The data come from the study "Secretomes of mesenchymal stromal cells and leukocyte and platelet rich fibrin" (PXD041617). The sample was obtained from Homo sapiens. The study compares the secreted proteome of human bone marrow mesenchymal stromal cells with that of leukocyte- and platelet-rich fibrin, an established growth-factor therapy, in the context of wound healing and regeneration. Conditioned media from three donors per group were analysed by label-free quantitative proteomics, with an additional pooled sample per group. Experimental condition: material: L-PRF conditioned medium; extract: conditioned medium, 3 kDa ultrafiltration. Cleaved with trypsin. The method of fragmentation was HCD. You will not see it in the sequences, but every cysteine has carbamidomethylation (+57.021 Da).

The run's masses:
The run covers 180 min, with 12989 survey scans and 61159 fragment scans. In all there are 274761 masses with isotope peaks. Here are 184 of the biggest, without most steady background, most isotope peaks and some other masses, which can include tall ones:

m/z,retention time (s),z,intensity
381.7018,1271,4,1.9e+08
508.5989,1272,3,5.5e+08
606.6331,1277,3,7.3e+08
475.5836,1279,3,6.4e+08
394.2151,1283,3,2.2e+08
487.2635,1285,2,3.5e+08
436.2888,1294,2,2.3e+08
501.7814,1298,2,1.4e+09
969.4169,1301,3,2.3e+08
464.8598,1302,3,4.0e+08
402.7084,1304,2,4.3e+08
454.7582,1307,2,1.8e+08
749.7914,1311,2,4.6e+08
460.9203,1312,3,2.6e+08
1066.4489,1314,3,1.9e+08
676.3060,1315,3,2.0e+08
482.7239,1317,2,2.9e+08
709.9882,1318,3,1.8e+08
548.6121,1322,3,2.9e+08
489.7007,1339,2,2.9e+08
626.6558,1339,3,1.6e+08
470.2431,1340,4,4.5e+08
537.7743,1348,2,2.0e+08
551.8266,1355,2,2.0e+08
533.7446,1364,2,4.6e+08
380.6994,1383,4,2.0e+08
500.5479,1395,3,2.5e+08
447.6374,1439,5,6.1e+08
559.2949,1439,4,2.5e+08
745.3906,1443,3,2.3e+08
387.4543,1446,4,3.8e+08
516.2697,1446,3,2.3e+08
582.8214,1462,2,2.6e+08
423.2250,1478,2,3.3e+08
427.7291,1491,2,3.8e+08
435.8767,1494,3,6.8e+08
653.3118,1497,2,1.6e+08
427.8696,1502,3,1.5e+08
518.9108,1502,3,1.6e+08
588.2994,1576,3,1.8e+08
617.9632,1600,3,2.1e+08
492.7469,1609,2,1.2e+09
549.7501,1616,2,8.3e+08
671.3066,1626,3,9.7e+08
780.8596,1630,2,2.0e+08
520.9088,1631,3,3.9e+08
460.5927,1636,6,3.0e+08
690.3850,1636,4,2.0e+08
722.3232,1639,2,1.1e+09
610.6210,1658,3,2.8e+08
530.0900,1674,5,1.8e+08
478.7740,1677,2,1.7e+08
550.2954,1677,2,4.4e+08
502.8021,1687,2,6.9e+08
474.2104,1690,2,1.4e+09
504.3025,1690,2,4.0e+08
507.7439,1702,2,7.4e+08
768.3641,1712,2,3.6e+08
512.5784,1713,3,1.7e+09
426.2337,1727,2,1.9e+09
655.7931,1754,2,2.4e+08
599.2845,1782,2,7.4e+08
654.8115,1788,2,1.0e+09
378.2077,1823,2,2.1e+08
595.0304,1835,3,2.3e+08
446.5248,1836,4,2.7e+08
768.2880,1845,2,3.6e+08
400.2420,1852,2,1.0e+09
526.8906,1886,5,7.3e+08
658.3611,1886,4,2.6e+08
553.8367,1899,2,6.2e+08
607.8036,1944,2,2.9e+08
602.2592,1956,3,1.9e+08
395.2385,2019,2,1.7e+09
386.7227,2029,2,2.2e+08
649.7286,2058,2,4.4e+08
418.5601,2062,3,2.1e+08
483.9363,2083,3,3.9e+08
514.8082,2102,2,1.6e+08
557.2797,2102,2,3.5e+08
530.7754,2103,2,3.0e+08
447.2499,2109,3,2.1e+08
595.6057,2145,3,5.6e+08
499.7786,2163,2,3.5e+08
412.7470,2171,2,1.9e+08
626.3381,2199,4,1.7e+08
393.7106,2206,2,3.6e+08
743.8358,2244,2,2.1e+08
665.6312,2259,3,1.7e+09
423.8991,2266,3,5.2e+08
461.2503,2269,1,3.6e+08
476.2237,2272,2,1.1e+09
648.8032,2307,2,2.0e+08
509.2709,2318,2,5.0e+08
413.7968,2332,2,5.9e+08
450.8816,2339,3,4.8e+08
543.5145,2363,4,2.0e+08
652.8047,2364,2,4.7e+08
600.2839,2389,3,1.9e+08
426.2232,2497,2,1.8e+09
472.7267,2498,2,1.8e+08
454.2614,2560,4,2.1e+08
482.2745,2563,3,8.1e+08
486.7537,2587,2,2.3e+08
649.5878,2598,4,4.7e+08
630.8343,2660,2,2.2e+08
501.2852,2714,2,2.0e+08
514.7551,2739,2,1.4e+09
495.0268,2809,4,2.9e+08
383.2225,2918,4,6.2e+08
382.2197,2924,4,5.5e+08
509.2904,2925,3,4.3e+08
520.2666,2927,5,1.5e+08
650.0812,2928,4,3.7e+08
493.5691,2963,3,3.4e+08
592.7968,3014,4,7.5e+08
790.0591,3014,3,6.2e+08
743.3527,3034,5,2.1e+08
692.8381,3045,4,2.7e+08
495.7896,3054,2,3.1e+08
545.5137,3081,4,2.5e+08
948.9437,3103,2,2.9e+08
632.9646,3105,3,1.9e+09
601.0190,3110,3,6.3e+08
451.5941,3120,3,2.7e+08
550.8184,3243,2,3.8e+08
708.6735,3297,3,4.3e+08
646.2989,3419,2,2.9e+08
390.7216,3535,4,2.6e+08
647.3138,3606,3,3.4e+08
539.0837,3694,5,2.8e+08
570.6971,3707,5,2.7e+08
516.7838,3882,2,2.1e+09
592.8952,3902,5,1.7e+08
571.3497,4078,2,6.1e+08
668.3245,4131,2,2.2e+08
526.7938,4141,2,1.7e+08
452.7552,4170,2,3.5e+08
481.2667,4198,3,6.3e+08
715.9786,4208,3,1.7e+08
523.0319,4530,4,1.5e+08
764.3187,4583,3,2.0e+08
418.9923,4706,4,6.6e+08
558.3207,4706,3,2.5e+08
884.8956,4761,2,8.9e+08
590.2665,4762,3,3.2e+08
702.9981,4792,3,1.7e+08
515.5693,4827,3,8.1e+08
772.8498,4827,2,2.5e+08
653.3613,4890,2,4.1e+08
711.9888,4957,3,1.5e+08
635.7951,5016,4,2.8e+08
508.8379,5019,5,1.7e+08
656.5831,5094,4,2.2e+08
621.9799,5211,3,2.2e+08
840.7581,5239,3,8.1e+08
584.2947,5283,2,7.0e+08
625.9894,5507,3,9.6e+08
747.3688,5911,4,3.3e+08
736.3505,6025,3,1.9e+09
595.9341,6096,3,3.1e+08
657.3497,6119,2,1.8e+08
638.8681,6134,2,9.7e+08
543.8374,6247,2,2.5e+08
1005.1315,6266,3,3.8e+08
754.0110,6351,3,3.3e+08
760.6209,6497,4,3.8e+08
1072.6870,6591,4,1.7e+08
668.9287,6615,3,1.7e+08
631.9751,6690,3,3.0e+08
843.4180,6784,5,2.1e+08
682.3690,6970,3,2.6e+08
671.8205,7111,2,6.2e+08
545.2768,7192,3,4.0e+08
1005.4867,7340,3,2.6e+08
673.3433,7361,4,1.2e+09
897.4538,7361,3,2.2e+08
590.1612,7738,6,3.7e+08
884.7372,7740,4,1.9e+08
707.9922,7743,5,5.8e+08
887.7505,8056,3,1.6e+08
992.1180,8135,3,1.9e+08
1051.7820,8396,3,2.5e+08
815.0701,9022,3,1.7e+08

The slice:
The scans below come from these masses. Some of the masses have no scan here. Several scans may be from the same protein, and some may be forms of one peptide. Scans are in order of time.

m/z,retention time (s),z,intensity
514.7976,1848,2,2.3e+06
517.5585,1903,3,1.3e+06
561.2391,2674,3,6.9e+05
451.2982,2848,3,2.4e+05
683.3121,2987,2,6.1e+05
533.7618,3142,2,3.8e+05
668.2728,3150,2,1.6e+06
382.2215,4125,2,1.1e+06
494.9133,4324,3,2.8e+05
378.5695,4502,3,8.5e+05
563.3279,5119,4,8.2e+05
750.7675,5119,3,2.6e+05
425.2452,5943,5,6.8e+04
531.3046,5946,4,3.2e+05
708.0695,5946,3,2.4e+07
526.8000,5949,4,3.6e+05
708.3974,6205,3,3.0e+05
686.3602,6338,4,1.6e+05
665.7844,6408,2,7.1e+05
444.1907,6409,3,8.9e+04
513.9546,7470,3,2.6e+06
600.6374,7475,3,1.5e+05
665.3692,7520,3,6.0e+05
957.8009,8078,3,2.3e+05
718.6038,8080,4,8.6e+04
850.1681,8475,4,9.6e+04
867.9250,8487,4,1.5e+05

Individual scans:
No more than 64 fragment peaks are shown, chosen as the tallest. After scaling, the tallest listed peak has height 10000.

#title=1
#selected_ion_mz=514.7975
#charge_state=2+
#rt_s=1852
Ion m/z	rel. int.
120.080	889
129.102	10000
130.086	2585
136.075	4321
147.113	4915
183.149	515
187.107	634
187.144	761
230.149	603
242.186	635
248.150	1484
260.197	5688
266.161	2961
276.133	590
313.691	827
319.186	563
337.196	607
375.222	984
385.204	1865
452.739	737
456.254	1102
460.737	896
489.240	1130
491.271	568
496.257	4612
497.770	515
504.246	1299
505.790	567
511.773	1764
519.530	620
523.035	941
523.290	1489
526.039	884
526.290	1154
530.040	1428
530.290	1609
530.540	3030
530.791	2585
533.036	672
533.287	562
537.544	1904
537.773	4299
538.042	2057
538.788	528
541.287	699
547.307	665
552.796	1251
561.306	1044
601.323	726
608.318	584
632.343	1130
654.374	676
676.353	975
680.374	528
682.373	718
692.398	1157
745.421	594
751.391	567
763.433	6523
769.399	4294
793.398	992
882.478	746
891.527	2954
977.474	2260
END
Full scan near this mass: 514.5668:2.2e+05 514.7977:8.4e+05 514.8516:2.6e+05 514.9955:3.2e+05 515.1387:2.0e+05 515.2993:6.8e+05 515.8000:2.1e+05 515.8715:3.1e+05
Annotated peaks: 120.08 Imm-F; 129.10 y1-H2O; 130.09 y1-NH3; 147.11 y1; 242.19 y2-H2O; 248.15 b2-H2O; 260.20 y2; 266.16 b2; 276.13 internal-AGF; 319.19 b3-H2O; 337.20 b3; 375.22 y3; 385.20 b7^2; 505.79 precursor-H2O^2; 541.29 b5; 654.37 b6; 692.40 y6; 745.42 y7-H2O; 751.39 b7-H2O; 763.43 y7; 769.40 b7; 882.48 b8; 891.53 y8
Likeliest peptide: HKAGFLDLK (99%)

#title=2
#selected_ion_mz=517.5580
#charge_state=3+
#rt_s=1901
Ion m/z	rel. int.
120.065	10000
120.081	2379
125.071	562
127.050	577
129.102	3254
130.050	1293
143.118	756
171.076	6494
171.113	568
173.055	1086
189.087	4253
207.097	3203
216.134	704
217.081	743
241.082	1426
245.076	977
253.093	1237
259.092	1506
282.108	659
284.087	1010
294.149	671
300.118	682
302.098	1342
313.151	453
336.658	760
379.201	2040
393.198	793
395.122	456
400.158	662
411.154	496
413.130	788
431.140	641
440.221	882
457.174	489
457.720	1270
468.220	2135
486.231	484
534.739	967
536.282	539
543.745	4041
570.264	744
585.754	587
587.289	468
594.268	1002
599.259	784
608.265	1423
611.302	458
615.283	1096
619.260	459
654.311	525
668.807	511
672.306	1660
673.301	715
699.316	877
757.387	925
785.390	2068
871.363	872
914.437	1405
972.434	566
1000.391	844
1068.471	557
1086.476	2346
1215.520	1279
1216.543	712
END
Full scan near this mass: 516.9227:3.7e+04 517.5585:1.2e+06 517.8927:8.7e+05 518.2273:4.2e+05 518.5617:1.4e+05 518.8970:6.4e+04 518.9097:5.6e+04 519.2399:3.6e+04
Annotated peaks: 120.07 y1; 120.08 Imm-F; 143.12 internal-GL-CO; 171.11 internal-GL; 173.06 internal-GD; 189.09 y2-H2O; 207.10 y2; 216.13 b2; 217.08 internal-ES; 241.08 internal-EE-H2O; 245.08 internal-DE; 253.09 internal-DH; 259.09 internal-EE; 284.09 internal-EGD-H2O; 302.10 internal-EGD; 313.15 b3-H2O; 336.66 b6^2; 393.20 b7^2; 400.16 internal-DHF; 431.14 internal-EGDE; 440.22 a4; 457.72 b8^2; 468.22 b4; 486.23 b9^2; 534.74 b10-H2O^2; 543.75 b10^2; 587.29 a5; 599.26 b11-H2O^2; 608.27 b11^2; 615.28 b5; 672.31 b6; 785.39 b7; 914.44 b8; 1068.47 b10-H2O; 1086.48 b10; 1215.52 b11
Likeliest peptide: SKDHFGLEGDEEST (99%)

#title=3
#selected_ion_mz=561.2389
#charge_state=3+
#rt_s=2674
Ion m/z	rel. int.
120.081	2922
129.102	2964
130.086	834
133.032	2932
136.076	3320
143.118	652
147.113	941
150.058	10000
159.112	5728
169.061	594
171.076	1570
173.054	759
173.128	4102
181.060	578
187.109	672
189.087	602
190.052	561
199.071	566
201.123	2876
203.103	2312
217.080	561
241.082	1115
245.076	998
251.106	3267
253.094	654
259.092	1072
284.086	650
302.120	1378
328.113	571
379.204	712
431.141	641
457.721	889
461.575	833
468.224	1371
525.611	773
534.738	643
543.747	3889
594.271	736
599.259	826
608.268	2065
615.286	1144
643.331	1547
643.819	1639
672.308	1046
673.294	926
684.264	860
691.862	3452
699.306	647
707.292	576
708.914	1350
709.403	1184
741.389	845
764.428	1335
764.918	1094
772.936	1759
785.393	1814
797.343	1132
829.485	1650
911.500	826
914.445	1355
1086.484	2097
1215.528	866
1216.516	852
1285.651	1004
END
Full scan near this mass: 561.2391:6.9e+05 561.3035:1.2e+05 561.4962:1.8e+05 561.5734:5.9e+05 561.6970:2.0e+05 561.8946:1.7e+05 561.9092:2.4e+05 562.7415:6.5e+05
Relative to scan 2, the neutral mass is about 131.04 Da heavier. Recurring here: scan 2's b6, b7, b8, b8^2, b10, b10^2, b11 and b11^2. Shifted by that mass: that scan's y1 to 251.11 (y2 here).
Annotated peaks: 120.08 Imm-F; 150.06 y1; 251.11 y2; 431.14 internal-EGDE; 457.72 b8^2; 468.22 b4; 534.74 b10-H2O^2; 543.75 b10^2; 599.26 b11-H2O^2; 608.27 b11^2; 615.29 b5; 672.31 b6; 707.29 b13-H2O^2; 785.39 b7; 914.45 b8; 1086.48 b10; 1215.53 b11
Likeliest peptide: SKDHFGLEGDEESTM (99%)

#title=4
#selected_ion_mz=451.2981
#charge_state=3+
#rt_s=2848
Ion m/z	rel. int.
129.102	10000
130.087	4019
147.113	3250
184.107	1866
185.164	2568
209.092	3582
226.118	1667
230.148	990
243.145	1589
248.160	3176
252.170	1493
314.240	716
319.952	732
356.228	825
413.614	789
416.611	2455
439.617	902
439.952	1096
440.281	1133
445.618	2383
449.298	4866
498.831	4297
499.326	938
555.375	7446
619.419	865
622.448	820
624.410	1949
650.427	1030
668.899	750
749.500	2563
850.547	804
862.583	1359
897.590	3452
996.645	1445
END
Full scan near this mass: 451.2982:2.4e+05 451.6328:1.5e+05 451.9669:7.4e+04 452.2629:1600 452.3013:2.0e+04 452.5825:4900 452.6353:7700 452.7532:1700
Annotated peaks: 129.10 y1-H2O; 130.09 y1-NH3; 147.11 y1; 226.12 b2-NH3; 230.15 y2-H2O; 243.15 b2; 248.16 y2; 356.23 b3; 445.62 precursor-NH3^3; 449.30 y8^2; 498.83 y9^2; 555.38 y10^2; 619.42 y11^2; 897.59 y8; 996.65 y9
Likeliest peptide: NKLVPRLLGITK (99%)

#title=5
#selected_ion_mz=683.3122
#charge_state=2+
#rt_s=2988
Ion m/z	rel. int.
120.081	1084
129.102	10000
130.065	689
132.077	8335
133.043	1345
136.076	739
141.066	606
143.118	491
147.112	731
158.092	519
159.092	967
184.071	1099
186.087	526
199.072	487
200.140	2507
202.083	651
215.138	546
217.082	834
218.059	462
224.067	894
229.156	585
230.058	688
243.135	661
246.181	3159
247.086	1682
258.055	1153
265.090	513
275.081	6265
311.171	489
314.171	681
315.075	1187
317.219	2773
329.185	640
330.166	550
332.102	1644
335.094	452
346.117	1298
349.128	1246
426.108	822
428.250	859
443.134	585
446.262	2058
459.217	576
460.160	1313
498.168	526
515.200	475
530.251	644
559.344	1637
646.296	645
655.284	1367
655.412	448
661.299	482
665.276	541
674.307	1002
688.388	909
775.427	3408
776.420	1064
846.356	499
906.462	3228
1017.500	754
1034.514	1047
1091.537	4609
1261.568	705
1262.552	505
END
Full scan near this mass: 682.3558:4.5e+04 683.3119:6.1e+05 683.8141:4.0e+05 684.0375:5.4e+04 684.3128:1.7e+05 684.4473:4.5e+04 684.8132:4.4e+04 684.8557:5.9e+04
Annotated peaks: 133.04 Imm-C(cam); 158.09 internal-GQ-CO; 186.09 internal-GQ; 199.07 internal-SE-H2O; 200.14 internal-AK; 215.14 internal-EI-CO; 217.08 internal-SE; 218.06 internal-CG; 229.16 y2-NH3; 243.14 internal-EI; 246.18 y2; 247.09 a2; 258.06 b2-NH3; 275.08 b2; 311.17 internal-EAK-H2O; 314.17 internal-IEA; 315.08 b3-NH3; 317.22 y3; 329.19 internal-EAK; 330.17 internal-SEI; 332.10 b3; 346.12 internal-CGQ; 428.25 y4-H2O; 443.13 b4-NH3; 446.26 y4; 460.16 b4; 559.34 y5; 674.31 precursor-H2O^2; 688.39 y6; 775.43 y7; 906.46 y8; 1017.50 y9-NH3; 1034.51 y9; 1091.54 y10
Likeliest peptide: NCGQMSEIEAKV (99%)

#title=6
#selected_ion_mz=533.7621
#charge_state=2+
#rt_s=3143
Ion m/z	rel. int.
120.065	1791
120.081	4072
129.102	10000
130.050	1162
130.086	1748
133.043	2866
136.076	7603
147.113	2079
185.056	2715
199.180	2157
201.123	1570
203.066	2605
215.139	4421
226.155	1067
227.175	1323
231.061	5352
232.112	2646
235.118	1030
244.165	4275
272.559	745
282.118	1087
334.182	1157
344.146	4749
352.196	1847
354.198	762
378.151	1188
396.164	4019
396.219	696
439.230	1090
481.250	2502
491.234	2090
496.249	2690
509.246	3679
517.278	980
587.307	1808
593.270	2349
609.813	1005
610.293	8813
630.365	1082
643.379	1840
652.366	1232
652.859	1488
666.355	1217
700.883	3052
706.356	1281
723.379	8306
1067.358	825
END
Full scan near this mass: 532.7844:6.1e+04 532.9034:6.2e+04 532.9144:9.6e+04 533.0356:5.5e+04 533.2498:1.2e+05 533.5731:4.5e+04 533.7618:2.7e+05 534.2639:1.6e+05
Annotated peaks: 203.07 a2; 215.14 y2; 231.06 b2; 282.12 internal-GSH; 344.15 b3; 352.20 y3; 396.16 internal-NGSH; 439.23 y4; 496.25 y5; 593.27 y6-NH3; 610.29 y6; 706.36 y7-NH3; 723.38 y7
Likeliest peptide: DDILNGSHPV (99%)

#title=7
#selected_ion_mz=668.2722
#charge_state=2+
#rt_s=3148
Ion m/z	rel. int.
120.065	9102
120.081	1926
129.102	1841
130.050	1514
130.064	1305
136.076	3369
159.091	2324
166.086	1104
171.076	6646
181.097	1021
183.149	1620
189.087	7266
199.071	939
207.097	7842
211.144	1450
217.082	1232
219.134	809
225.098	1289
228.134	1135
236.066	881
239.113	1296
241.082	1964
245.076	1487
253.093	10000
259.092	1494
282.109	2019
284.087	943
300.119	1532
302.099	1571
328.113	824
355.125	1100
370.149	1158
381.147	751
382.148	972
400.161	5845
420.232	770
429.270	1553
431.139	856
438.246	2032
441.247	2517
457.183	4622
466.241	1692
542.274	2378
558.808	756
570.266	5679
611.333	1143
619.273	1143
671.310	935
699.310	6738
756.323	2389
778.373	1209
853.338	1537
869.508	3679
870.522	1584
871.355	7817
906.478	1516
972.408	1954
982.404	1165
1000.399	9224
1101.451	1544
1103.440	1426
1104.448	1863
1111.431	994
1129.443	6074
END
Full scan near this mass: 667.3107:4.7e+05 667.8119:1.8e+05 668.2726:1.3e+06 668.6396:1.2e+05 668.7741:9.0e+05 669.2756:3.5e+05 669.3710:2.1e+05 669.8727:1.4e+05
Relative to scan 2, the neutral mass is about 215.12 Da lighter. Shared peaks include scan 2's y1 and y2. Moved by the same mass: scan 2's b4 to 253.09 (b2 here), b5 to 400.16 (b3 here), b6 to 457.18 (b4 here), b7 to 570.27 (b5 here), b8 to 699.31 (b6 here).
Annotated peaks: 120.07 y1; 120.08 Imm-F; 189.09 y2-H2O; 199.07 internal-ES-H2O; 207.10 y2; 217.08 internal-ES; 225.10 a2; 241.08 internal-EE-H2O; 245.08 internal-DE; 253.09 b2; 259.09 internal-EE; 284.09 internal-EGD-H2O; 302.10 internal-EGD; 382.15 b3-H2O; 400.16 b3; 431.14 internal-EGDE; 457.18 b4; 542.27 a5; 570.27 b5; 671.31 a6; 699.31 b6; 756.32 b7; 853.34 b8-H2O; 871.36 b8; 972.41 a9; 1000.40 b9; 1101.45 a10; 1111.43 b10-H2O; 1129.44 b10
Likeliest peptide: DHFGLEGDEEST (99%)

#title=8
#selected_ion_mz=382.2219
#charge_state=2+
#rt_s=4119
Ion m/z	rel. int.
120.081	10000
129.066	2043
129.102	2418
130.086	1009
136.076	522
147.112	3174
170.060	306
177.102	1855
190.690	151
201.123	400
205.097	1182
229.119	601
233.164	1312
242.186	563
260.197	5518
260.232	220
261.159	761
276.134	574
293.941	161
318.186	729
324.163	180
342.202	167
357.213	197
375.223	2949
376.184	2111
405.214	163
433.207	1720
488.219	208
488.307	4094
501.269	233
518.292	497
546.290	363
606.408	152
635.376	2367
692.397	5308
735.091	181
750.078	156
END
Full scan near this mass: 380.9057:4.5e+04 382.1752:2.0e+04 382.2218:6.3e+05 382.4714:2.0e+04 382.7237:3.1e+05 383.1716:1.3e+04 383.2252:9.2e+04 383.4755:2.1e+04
Relative to scan 1, this peptide measures about 265.15 Da lighter. The peaks in common include that scan's y1, y2, y3 and y6. Moved by the same mass: scan 1's b5 to 276.13 (b3 here).
Annotated peaks: 120.08 Imm-F; 129.07 b2; 129.10 y1-H2O; 130.09 y1-NH3; 147.11 y1; 177.10 internal-GF-CO; 201.12 internal-LD-CO; 205.10 internal-GF; 229.12 internal-LD; 233.16 internal-FL-CO; 242.19 y2-H2O; 260.20 y2; 261.16 internal-FL; 276.13 b3; 342.20 internal-LDL; 357.21 y3-H2O; 375.22 y3; 376.18 internal-FLD; 433.21 internal-GFLD; 488.31 y4; 635.38 y5; 692.40 y6
Likeliest peptide: AGFLDLK (99%)

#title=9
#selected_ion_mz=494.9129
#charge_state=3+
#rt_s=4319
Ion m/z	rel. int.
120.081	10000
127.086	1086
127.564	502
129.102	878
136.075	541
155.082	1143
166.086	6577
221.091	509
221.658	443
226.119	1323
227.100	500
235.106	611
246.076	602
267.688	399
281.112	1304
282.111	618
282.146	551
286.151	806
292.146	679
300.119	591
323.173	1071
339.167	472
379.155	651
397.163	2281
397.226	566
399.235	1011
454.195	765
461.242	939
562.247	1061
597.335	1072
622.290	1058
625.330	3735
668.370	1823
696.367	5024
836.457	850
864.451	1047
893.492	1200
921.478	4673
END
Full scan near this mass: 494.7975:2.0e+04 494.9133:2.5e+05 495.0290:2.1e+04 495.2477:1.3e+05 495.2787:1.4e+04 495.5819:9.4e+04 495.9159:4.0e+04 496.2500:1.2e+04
Annotated peaks: 120.08 Imm-F; 127.09 internal-GP-CO; 155.08 internal-GP; 166.09 y1; 226.12 internal-PAG; 227.10 internal-PE; 281.11 y2; 282.15 internal-PPS; 286.15 b2; 300.12 internal-PSD; 323.17 internal-PAGP; 339.17 internal-GPPS; 399.24 b3; 461.24 b9^2; 562.25 y5; 597.34 a5; 625.33 b5; 668.37 a6; 696.37 b6; 836.46 a8; 864.45 b8; 921.48 b9
Likeliest peptide: ERIPEAPAGPPSDF (99%)

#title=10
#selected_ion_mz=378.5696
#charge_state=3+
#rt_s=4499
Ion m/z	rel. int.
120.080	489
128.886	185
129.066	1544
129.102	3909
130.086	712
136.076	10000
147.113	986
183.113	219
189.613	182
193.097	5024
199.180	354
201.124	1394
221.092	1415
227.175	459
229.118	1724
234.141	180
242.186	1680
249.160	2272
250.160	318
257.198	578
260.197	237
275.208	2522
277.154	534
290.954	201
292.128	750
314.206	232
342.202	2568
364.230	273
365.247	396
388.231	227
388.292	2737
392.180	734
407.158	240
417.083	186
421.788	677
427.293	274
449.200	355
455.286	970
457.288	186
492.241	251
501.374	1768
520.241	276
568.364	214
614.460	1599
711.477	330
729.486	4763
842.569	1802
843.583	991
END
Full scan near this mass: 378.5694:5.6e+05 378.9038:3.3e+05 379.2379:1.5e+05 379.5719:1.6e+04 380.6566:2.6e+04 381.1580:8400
Annotated peaks: 129.07 b2; 129.10 y1-H2O; 130.09 y1-NH3; 136.08 Imm-Y; 147.11 y1; 193.10 internal-GY-CO; 199.18 internal-II-CO; 201.12 internal-ID-CO; 221.09 internal-GY; 227.18 internal-II; 229.12 internal-ID; 242.19 internal-LK; 249.16 internal-YI-CO; 257.20 y2-H2O; 275.21 y2; 277.15 internal-YI; 292.13 b3; 342.20 internal-IDI; 365.25 y6^2; 388.29 y3; 392.18 internal-YID; 421.79 y7^2; 449.20 internal-GYID; 455.29 internal-IDII; 501.37 y4; 520.24 b5; 614.46 y5; 711.48 y6-H2O; 729.49 y6; 842.57 y7
Likeliest peptide: AGYIDIILKK (99%)

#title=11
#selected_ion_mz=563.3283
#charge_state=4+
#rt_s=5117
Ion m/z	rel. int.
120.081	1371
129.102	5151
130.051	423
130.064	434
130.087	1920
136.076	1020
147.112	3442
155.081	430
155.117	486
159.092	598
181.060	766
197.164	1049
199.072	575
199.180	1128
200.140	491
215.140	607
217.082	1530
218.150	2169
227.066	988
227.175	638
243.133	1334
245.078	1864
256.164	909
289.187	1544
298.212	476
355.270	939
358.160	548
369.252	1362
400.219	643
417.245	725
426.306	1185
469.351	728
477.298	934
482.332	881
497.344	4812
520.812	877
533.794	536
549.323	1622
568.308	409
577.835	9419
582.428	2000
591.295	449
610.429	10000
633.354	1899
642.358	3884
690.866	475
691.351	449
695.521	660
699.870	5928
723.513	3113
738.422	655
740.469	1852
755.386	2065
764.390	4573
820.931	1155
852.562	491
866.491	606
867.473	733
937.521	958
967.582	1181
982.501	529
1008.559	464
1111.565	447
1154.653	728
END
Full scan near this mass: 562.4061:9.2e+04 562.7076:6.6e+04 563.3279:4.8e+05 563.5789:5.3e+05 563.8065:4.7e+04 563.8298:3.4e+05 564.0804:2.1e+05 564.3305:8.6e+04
Annotated peaks: 129.10 y1-H2O; 130.09 y1-NH3; 147.11 y1; 199.18 internal-LL-CO; 200.14 y2-H2O; 215.14 internal-LE-CO; 217.08 internal-ED-CO; 218.15 y2; 227.07 internal-ED-H2O; 227.18 internal-LL; 243.13 internal-LE; 245.08 internal-ED; 256.16 internal-LAA; 289.19 y3; 298.21 internal-LLA; 355.27 b3; 358.16 internal-LED; 369.25 internal-LLAA; 400.22 y4-NH3; 417.25 y4; 426.31 b4; 469.35 a5; 477.30 y9^2; 497.34 b5; 520.81 y10^2; 549.32 y11^2; 577.84 y12^2; 610.43 b6; 633.35 y13-H2O^2; 642.36 y13^2; 690.87 y14-H2O^2; 691.35 y14-NH3^2; 695.52 a7; 699.87 y14^2; 723.51 b7; 740.47 y7; 755.39 y15-H2O^2; 764.39 y15^2; 820.93 y16^2; 852.56 b8; 967.58 b9; 1008.56 b20-NH3^2; 1154.65 y12
Likeliest peptide: KLLAALLEDEGGSGRPLLQAAK (99%)

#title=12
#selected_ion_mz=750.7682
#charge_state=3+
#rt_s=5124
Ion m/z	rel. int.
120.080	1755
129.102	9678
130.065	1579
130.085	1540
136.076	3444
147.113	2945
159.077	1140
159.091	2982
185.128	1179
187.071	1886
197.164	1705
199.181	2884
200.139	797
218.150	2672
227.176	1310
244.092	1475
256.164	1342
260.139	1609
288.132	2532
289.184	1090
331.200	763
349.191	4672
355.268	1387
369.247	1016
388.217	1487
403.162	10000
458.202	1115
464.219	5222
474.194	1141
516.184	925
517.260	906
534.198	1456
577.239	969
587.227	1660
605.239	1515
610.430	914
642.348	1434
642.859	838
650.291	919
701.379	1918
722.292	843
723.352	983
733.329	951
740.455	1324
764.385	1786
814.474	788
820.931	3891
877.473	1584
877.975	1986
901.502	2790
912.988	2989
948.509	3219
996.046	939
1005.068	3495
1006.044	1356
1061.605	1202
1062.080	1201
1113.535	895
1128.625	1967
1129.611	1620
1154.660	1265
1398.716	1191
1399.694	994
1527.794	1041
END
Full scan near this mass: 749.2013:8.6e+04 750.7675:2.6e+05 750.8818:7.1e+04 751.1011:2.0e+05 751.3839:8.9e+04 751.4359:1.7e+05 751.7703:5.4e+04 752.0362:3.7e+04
The same neutral mass as scan 11, in a different charge state and at about the same time. The peaks in common include that scan's y1, y2, y3, y7, y12, y13^2, y15^2 and y16^2.
Annotated peaks: 129.10 y1-H2O; 130.09 y1-NH3; 147.11 y1; 200.14 y2-H2O; 218.15 y2; 244.09 internal-EGG; 256.16 internal-LAA; 289.18 y3; 355.27 b3; 369.25 internal-LLAA; 610.43 b6; 642.35 y13^2; 740.46 y7; 764.39 y15^2; 820.93 y16^2; 877.47 y17^2; 877.98 y17^2+i; 912.99 y18^2; 948.51 y19^2; 996.05 y20-H2O^2; 1005.07 y20^2; 1061.61 y21^2; 1154.66 y12; 1398.72 y14; 1527.79 y15
Likeliest peptide: KLLAALLEDEGGSGRPLLQAAK (99%)

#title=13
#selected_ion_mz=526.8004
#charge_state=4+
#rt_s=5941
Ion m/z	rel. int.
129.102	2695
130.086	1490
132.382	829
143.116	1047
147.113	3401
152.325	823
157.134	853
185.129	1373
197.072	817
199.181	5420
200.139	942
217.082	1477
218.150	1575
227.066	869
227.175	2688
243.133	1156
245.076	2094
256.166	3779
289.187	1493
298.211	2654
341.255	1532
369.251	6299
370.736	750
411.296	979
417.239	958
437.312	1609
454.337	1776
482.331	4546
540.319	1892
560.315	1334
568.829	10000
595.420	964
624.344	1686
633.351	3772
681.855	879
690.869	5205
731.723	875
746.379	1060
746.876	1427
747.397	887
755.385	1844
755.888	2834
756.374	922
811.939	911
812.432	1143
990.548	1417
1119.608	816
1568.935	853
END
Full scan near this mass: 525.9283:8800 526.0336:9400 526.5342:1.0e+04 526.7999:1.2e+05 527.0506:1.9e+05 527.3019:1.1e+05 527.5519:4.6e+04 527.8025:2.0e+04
Compared with scan 12, this peptide measures about 146.11 Da lighter. Shared peaks include that scan's y1, y2 and y3.
Annotated peaks: 129.10 y1-H2O; 130.09 y1-NH3; 147.11 y1; 157.13 internal-LA-CO; 185.13 internal-LA; 199.18 a2; 200.14 y2-H2O; 217.08 internal-ED-CO; 218.15 y2; 227.07 internal-ED-H2O; 227.18 b2; 243.13 internal-LE; 245.08 internal-ED; 256.17 internal-LAA; 289.19 y3; 298.21 b3; 341.26 a4; 369.25 b4; 370.74 y7^2; 417.24 y4; 454.34 a5; 482.33 b5; 540.32 y11^2; 560.32 y12-NH3^2; 568.83 y12^2; 595.42 b6; 624.34 y13-H2O^2; 633.35 y13^2; 681.86 y14-H2O^2; 690.87 y14^2; 746.38 y15-H2O^2; 746.88 y15-NH3^2; 755.39 y15^2; 755.89 y15^2+i; 811.94 y16^2
Likeliest peptide: LLAALLEDEGGS[-18.0106]GRPLLQAAK (85%)

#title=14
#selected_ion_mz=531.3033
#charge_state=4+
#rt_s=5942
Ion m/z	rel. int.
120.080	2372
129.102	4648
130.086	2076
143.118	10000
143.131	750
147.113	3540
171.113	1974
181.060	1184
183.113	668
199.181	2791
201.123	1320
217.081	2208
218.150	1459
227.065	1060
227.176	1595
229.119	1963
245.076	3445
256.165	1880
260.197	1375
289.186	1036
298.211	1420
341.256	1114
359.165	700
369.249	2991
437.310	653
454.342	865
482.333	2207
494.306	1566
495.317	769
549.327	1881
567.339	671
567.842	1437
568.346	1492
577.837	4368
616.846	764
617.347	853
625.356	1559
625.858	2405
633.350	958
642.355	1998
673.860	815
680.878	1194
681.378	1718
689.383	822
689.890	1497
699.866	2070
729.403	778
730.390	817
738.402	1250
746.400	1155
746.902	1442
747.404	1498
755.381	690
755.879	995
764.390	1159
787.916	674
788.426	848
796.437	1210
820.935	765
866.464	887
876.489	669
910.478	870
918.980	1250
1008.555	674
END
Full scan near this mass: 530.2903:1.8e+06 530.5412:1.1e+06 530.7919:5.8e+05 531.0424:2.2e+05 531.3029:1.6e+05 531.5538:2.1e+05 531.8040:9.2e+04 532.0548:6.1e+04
Relative to scan 13, this peptide measures about 18.01 Da heavier. Recurring here: that scan's b2, b3, b4, b5, y1, y2 and y3. Shifted by that mass, divided by the ion's charge: scan 13's y11^2 to 549.33, y12^2 to 577.84, y13^2 to 642.36, y14^2 to 699.87, y15^2 to 764.39.
Annotated peaks: 129.10 y1-H2O; 130.09 y1-NH3; 147.11 y1; 199.18 a2; 201.12 y2-NH3; 218.15 y2; 227.18 b2; 256.17 internal-LAA; 289.19 y3; 298.21 b3; 341.26 a4; 369.25 b4; 454.34 a5; 482.33 b5; 549.33 y11^2; 577.84 y12^2; 633.35 y13-H2O^2; 642.36 y13^2; 699.87 y14^2; 755.38 y15-H2O^2; 755.88 y15-NH3^2; 764.39 y15^2; 788.43 b16-NH3^2; 820.94 y16^2
Likeliest peptide: LLAALLEDEGGSGRPLLQAAK (99%)

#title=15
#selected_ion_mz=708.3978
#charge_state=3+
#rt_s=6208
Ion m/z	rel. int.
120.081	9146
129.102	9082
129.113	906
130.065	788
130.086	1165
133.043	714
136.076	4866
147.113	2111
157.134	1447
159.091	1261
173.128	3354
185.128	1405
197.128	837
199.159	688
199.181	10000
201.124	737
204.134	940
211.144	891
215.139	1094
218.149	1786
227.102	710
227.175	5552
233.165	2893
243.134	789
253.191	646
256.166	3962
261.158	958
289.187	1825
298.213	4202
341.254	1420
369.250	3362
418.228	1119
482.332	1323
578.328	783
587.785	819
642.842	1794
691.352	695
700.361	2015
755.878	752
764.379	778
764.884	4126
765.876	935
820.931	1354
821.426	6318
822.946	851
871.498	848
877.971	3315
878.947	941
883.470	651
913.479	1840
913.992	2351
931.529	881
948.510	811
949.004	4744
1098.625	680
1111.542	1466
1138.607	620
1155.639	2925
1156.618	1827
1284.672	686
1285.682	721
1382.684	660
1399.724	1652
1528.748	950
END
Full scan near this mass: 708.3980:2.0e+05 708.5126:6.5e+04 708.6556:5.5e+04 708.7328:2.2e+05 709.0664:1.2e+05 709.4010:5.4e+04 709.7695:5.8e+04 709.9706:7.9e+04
Relative to scan 14, this peptide measures about 0.99 Da heavier. Recurring here: that scan's b2, b3, b4, b5, y1, y2 and y3. Shifted by that mass, divided by the ion's charge: scan 14's y12^2 to 578.33, y13^2 to 642.84, y14^2 to 700.36, y15^2 to 764.88, y16^2 to 821.43.
Annotated peaks: 129.10 y1-H2O; 129.11 Imm-R; 130.09 y1-NH3; 147.11 y1; 157.13 internal-LA-CO; 185.13 internal-LA; 199.18 a2; 201.12 y2-NH3; 211.14 internal-PL; 215.14 internal-LE-CO; 218.15 y2; 227.18 b2; 243.13 internal-LE; 256.17 internal-LAA; 289.19 y3; 298.21 b3; 341.25 a4; 369.25 b4; 418.23 y4; 482.33 b5; 578.33 y12^2; 642.84 y13^2; 691.35 y14-H2O^2; 700.36 y14^2; 755.88 y15-H2O^2; 764.88 y15^2; 821.43 y16^2; 877.97 y17^2; 913.48 y18^2; 949.00 y19^2; 1098.63 y11; 1138.61 y12-NH3; 1155.64 y12; 1284.67 y13; 1285.68 y13+i; 1382.68 y14-NH3; 1399.72 y14; 1528.75 y15
Likeliest peptide: LLAALLEDEGGSGRPLLQ[+0.9840]AAK (99%)

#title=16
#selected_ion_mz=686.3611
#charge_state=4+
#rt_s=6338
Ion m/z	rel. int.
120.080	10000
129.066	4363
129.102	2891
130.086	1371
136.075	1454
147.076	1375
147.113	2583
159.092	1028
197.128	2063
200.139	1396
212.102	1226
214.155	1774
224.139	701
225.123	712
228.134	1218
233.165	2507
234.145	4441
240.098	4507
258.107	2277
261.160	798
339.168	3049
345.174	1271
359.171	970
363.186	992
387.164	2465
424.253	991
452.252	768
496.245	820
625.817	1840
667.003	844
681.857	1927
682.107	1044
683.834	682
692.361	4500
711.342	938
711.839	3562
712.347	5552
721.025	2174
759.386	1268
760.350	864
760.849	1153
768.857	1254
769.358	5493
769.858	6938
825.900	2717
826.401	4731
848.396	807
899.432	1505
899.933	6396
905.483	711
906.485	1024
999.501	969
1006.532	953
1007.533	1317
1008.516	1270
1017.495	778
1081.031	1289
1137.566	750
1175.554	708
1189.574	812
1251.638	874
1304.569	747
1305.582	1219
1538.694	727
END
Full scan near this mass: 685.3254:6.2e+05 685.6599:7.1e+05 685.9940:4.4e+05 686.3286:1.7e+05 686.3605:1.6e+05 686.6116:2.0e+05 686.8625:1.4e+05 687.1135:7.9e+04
Annotated peaks: 120.08 Imm-F; 129.10 y1-H2O; 130.09 y1-NH3; 136.08 Imm-Y; 147.11 y1; 214.16 a2; 224.14 b2-H2O; 225.12 b2-NH3; 339.17 b3-NH3; 387.16 internal-RDD; 452.25 b4-NH3; 496.25 y4; 681.86 precursor-H2O^4; 682.11 precursor-NH3^4; 692.36 y6; 721.03 y19^3; 899.43 y8-NH3; 905.48 b16-NH3^2; 999.50 y18^2; 1081.03 y19^2; 1137.57 y20^2
Likeliest peptide: QLNLLYVQARDDILNGSHPVSFDK (90%)

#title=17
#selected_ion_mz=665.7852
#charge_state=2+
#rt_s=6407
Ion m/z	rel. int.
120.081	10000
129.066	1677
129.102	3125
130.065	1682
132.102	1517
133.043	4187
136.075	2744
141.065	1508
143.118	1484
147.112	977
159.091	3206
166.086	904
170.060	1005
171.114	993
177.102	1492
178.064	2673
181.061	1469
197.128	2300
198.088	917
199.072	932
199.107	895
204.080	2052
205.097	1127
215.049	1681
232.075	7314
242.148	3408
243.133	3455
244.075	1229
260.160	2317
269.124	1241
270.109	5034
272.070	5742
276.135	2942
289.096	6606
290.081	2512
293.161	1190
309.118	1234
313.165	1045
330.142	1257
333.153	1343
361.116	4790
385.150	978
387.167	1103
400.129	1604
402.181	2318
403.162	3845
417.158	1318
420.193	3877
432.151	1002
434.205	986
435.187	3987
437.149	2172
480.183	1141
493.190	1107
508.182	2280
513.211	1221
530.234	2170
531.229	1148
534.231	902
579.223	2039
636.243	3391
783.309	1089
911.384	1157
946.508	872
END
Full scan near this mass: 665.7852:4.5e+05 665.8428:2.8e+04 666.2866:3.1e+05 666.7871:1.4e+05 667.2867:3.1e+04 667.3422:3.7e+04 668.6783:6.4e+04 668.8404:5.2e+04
Annotated peaks: 120.08 Imm-F; 132.10 y1; 133.04 Imm-C(cam); 204.08 a2; 232.08 b2; 242.15 y2-H2O; 243.13 y2-NH3; 260.16 y2; 276.14 internal-FAG; 333.15 internal-GFQ; 361.12 b3; 402.18 y3-H2O; 403.16 y3-NH3; 417.16 internal-QCQ; 420.19 y3; 437.15 internal-CEF; 493.19 internal-GFQC; 508.18 b4; 531.23 y4-NH3; 579.22 b5; 636.24 b6; 783.31 b7; 911.38 b8
Likeliest peptide: ACEFAGFQCQI (99%)

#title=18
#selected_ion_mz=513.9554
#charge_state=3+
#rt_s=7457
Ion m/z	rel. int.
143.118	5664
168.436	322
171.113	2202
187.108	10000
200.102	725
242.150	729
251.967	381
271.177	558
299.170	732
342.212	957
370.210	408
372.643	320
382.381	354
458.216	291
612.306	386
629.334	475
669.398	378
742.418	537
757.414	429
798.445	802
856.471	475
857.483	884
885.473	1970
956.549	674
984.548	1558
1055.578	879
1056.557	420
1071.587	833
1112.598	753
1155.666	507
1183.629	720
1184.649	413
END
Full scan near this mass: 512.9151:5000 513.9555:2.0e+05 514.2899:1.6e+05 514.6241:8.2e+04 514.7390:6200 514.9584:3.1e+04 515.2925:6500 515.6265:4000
Annotated peaks: 143.12 a2; 171.11 b2; 187.11 y2; 200.10 internal-AQ; 242.15 b3; 271.18 a4; 299.17 b4; 342.21 a5; 370.21 b5; 612.31 y6-NH3; 629.33 y6; 742.42 y7; 798.45 b9; 984.55 y9; 1071.59 y10
Likeliest peptide: GLAGAVSELLRSAQPA (99%)

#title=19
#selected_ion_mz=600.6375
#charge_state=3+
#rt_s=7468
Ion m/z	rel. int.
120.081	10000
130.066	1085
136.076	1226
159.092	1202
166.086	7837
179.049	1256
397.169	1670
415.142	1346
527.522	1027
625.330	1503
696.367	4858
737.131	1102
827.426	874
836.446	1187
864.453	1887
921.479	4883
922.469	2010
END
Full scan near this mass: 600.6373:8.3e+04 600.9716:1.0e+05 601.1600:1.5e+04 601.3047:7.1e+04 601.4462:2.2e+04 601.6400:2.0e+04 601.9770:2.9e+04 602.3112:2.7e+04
Against scan 9, this peptide measures about 317.17 Da heavier. Shared peaks include that scan's b5, b6, b8, b9 and y1.
Annotated peaks: 120.08 Imm-F; 166.09 y1; 397.17 internal-PPSD; 625.33 b5; 696.37 b6; 864.45 b8; 921.48 b9
Likeliest peptide: ERIPEAPAGPPSDFGLF (90%)

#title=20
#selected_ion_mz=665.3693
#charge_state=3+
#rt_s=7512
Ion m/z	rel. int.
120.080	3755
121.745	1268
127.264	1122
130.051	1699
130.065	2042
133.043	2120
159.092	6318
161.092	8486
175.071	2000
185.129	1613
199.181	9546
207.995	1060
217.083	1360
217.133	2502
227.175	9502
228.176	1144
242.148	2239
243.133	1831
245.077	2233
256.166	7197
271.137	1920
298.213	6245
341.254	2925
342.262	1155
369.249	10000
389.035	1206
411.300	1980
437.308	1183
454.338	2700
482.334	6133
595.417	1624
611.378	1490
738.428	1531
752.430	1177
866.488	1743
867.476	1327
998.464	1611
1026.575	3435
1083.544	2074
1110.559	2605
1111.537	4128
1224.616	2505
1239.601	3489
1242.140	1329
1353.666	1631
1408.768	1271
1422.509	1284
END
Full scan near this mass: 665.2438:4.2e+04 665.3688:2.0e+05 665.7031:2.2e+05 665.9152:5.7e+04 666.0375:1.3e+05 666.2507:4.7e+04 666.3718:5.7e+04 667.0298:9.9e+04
Compared with scan 14, this peptide measures about 128.10 Da lighter. The peaks in common include that scan's b2, b3, b4 and b5. Shifted by that mass: that scan's y3 to 161.09 (y2 here).
Annotated peaks: 161.09 y2; 199.18 a2; 227.18 b2; 256.17 internal-LAA; 298.21 b3; 341.25 a4; 369.25 b4; 454.34 a5; 482.33 b5; 595.42 b6; 1026.58 y11
Likeliest peptide: LLAALLEDEGGSGRPLLQAA (90%)

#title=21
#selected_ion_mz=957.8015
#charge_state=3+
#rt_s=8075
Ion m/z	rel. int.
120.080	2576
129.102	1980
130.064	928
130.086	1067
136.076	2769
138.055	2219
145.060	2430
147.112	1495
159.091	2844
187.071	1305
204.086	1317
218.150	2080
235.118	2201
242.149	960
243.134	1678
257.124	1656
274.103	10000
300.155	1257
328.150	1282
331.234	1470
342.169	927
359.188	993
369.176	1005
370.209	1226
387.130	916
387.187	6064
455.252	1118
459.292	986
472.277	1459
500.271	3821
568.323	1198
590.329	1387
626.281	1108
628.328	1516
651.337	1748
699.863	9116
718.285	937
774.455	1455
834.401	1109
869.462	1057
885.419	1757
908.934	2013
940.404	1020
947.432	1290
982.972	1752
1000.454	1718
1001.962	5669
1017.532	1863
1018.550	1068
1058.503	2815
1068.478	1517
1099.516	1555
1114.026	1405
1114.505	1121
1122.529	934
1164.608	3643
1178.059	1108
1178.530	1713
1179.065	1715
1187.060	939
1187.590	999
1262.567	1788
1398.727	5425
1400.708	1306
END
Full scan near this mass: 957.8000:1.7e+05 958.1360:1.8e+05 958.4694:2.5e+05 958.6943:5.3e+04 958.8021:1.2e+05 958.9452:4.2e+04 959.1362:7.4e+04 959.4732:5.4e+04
Annotated peaks: 120.08 Imm-F; 129.10 y1-H2O; 130.09 y1-NH3; 145.06 b2; 147.11 y1; 187.07 internal-GE; 218.15 y2; 235.12 internal-PH; 242.15 internal-LQ; 243.13 internal-EL; 257.12 internal-QQ; 274.10 b3; 300.16 internal-GEL; 331.23 y3; 369.18 b4-H2O; 370.21 internal-LQQ; 387.19 b4; 459.29 y4; 472.28 a5; 500.27 b5; 590.33 y5; 628.33 b6; 651.34 y11^2; 699.86 y12^2; 774.46 y7; 908.93 y16^2; 1001.96 y18^2; 1017.53 y9; 1058.50 y19^2; 1114.03 y20-NH3^2; 1122.53 y20^2; 1164.61 y10; 1178.06 y21-NH3^2; 1262.57 b23-NH3^2; 1398.73 y12
Likeliest peptide: SGELLQQIGESDTDPHFQDALMQLAK (99%)

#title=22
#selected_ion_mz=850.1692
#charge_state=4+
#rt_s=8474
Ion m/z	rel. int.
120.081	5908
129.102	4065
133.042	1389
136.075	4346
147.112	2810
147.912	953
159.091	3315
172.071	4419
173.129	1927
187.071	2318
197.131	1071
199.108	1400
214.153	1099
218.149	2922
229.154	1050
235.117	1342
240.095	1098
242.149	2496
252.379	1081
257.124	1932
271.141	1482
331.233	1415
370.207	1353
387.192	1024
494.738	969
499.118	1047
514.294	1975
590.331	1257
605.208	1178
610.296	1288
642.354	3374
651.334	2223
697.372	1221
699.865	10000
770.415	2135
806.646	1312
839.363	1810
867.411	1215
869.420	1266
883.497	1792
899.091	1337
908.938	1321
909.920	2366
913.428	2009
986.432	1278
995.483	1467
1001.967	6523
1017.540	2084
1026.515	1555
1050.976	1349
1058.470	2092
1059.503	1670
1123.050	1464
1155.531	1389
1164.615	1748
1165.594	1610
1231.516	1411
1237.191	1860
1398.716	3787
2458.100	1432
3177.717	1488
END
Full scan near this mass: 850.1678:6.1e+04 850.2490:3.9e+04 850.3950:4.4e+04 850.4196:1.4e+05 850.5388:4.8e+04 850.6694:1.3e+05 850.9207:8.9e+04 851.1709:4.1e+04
Compared with scan 21, this peptide measures about 526.27 Da heavier. Shared peaks include that scan's y5, y9, y10, y11^2, y12, y12^2, y16^2 and y18^2. Shifted by that mass: scan 21's b5 to 1026.52 (b11 here).
Annotated peaks: 120.08 Imm-F; 129.10 y1-H2O; 147.11 y1; 172.07 b2; 187.07 internal-GE; 214.15 internal-LQ-CO; 218.15 y2; 235.12 internal-PH; 242.15 internal-LQ; 257.12 internal-QQ; 271.14 b3; 331.23 y3; 370.21 internal-LQQ; 590.33 y5; 651.33 y11^2; 699.87 y12^2; 908.94 y16^2; 913.43 b10; 1001.97 y18^2; 1017.54 y9; 1026.52 b11; 1164.62 y10; 1398.72 y12
Likeliest peptide: GNVGQASGELLQQIGESDTDPHFQDALMQLAK (90%)

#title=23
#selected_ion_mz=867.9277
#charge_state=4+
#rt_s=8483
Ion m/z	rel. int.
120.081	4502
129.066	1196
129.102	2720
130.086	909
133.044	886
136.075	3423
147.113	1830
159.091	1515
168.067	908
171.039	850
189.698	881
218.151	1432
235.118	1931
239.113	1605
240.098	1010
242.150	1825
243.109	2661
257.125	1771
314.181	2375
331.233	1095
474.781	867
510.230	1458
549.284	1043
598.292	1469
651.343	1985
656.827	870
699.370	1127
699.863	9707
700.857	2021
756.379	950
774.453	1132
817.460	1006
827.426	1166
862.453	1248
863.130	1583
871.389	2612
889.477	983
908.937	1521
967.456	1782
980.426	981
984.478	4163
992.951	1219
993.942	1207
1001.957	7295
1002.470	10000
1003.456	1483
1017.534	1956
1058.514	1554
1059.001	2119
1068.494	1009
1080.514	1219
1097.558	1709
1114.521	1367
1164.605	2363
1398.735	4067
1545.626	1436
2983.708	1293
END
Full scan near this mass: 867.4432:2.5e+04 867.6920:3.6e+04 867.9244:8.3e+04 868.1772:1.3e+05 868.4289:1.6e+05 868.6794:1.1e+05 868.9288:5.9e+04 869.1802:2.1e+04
Against scan 22, the neutral mass is about 71.03 Da heavier. Shared peaks include that scan's y3, y9, y10, y11^2, y12, y12^2, y16^2 and y18^2. Moved by the same mass: that scan's b2 to 243.11 (b3 here), b10 to 984.48 (b11 here), b11 to 1097.56 (b12 here).
Annotated peaks: 120.08 Imm-F; 129.07 b2; 129.10 y1-H2O; 130.09 y1-NH3; 147.11 y1; 218.15 y2; 235.12 internal-PH; 242.15 internal-LQ; 243.11 b3; 257.13 internal-QQ; 331.23 y3; 510.23 b6-NH3; 598.29 b7; 651.34 y11^2; 699.86 y12^2; 774.45 y7; 871.39 b10; 889.48 y8; 908.94 y16^2; 967.46 b11-NH3; 984.48 b11; 992.95 y18-H2O^2; 1001.96 y18^2; 1017.53 y9; 1058.51 y19^2; 1080.51 b12-NH3; 1097.56 b12; 1164.61 y10; 1398.74 y12
Likeliest peptide: AGNVGQASGELLQQIGESDTDPHFQDALMQLAK (99%)

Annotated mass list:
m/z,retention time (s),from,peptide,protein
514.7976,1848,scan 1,HKAGFLDLK,TLN1
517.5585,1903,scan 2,SKDHFGLEGDEEST,TLN1
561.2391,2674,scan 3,SKDHFGLEGDEESTM,TLN1
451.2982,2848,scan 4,NKLVPRLLGITK,TLN1 (or a close relative)
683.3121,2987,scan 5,NCGQMSEIEAKV,TLN1
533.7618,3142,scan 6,DDILNGSHPV,TLN1 (or a close relative)
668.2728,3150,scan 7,DHFGLEGDEEST,TLN1
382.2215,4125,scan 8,AGFLDLK,TLN1
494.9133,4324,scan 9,ERIPEAPAGPPSDF,TLN1
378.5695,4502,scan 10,AGYIDIILKK,TLN1 (or a close relative)
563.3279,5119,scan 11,KLLAALLEDEGGSGRPLLQAAK,TLN1
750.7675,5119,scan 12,KLLAALLEDEGGSGRPLLQAAK,TLN1
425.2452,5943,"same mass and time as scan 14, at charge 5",LLAALLEDEGGSGRPLLQAAK,TLN1
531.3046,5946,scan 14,LLAALLEDEGGSGRPLLQAAK,TLN1
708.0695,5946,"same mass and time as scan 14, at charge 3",LLAALLEDEGGSGRPLLQAAK,TLN1
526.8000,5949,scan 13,LLAALLEDEGGS[-18.0106]GRPLLQAAK,TLN1
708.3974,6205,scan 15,LLAALLEDEGGSGRPLLQ[+0.9840]AAK,TLN1
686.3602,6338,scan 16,QLNLLYVQARDDILNGSHPVSFDK,TLN1
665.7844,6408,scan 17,ACEFAGFQCQI,TLN1
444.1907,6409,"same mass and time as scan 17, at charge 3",ACEFAGFQCQI,TLN1
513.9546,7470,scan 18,GLAGAVSELLRSAQPA,TLN1
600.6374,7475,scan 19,ERIPEAPAGPPSDFGLF,TLN1
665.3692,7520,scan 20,LLAALLEDEGGSGRPLLQAA,TLN1
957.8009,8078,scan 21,SGELLQQIGESDTDPHFQDALMQLAK,TLN1
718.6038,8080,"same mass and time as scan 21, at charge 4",SGELLQQIGESDTDPHFQDALMQLAK,TLN1
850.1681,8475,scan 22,GNVGQASGELLQQIGESDTDPHFQDALMQLAK,TLN1
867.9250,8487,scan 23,AGNVGQASGELLQQIGESDTDPHFQDALMQLAK,TLN1

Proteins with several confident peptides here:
- Scans 1, 2, 3, 4, 5, 6, 7, 8, 9, 10, 11, 12, 13, 14, 15, 16, 17, 18, 19, 20, 21, 22 and 23: 20 peptides of Talin-1 (TLN1, Q9Y490). These scans cover residues 34-50, 211-245, 255-263, 285-296, 323-334, 393-402, 405-419, 592-629 and 641-673 of its 2541 residues. 3 of the peptides could also come from a close relative.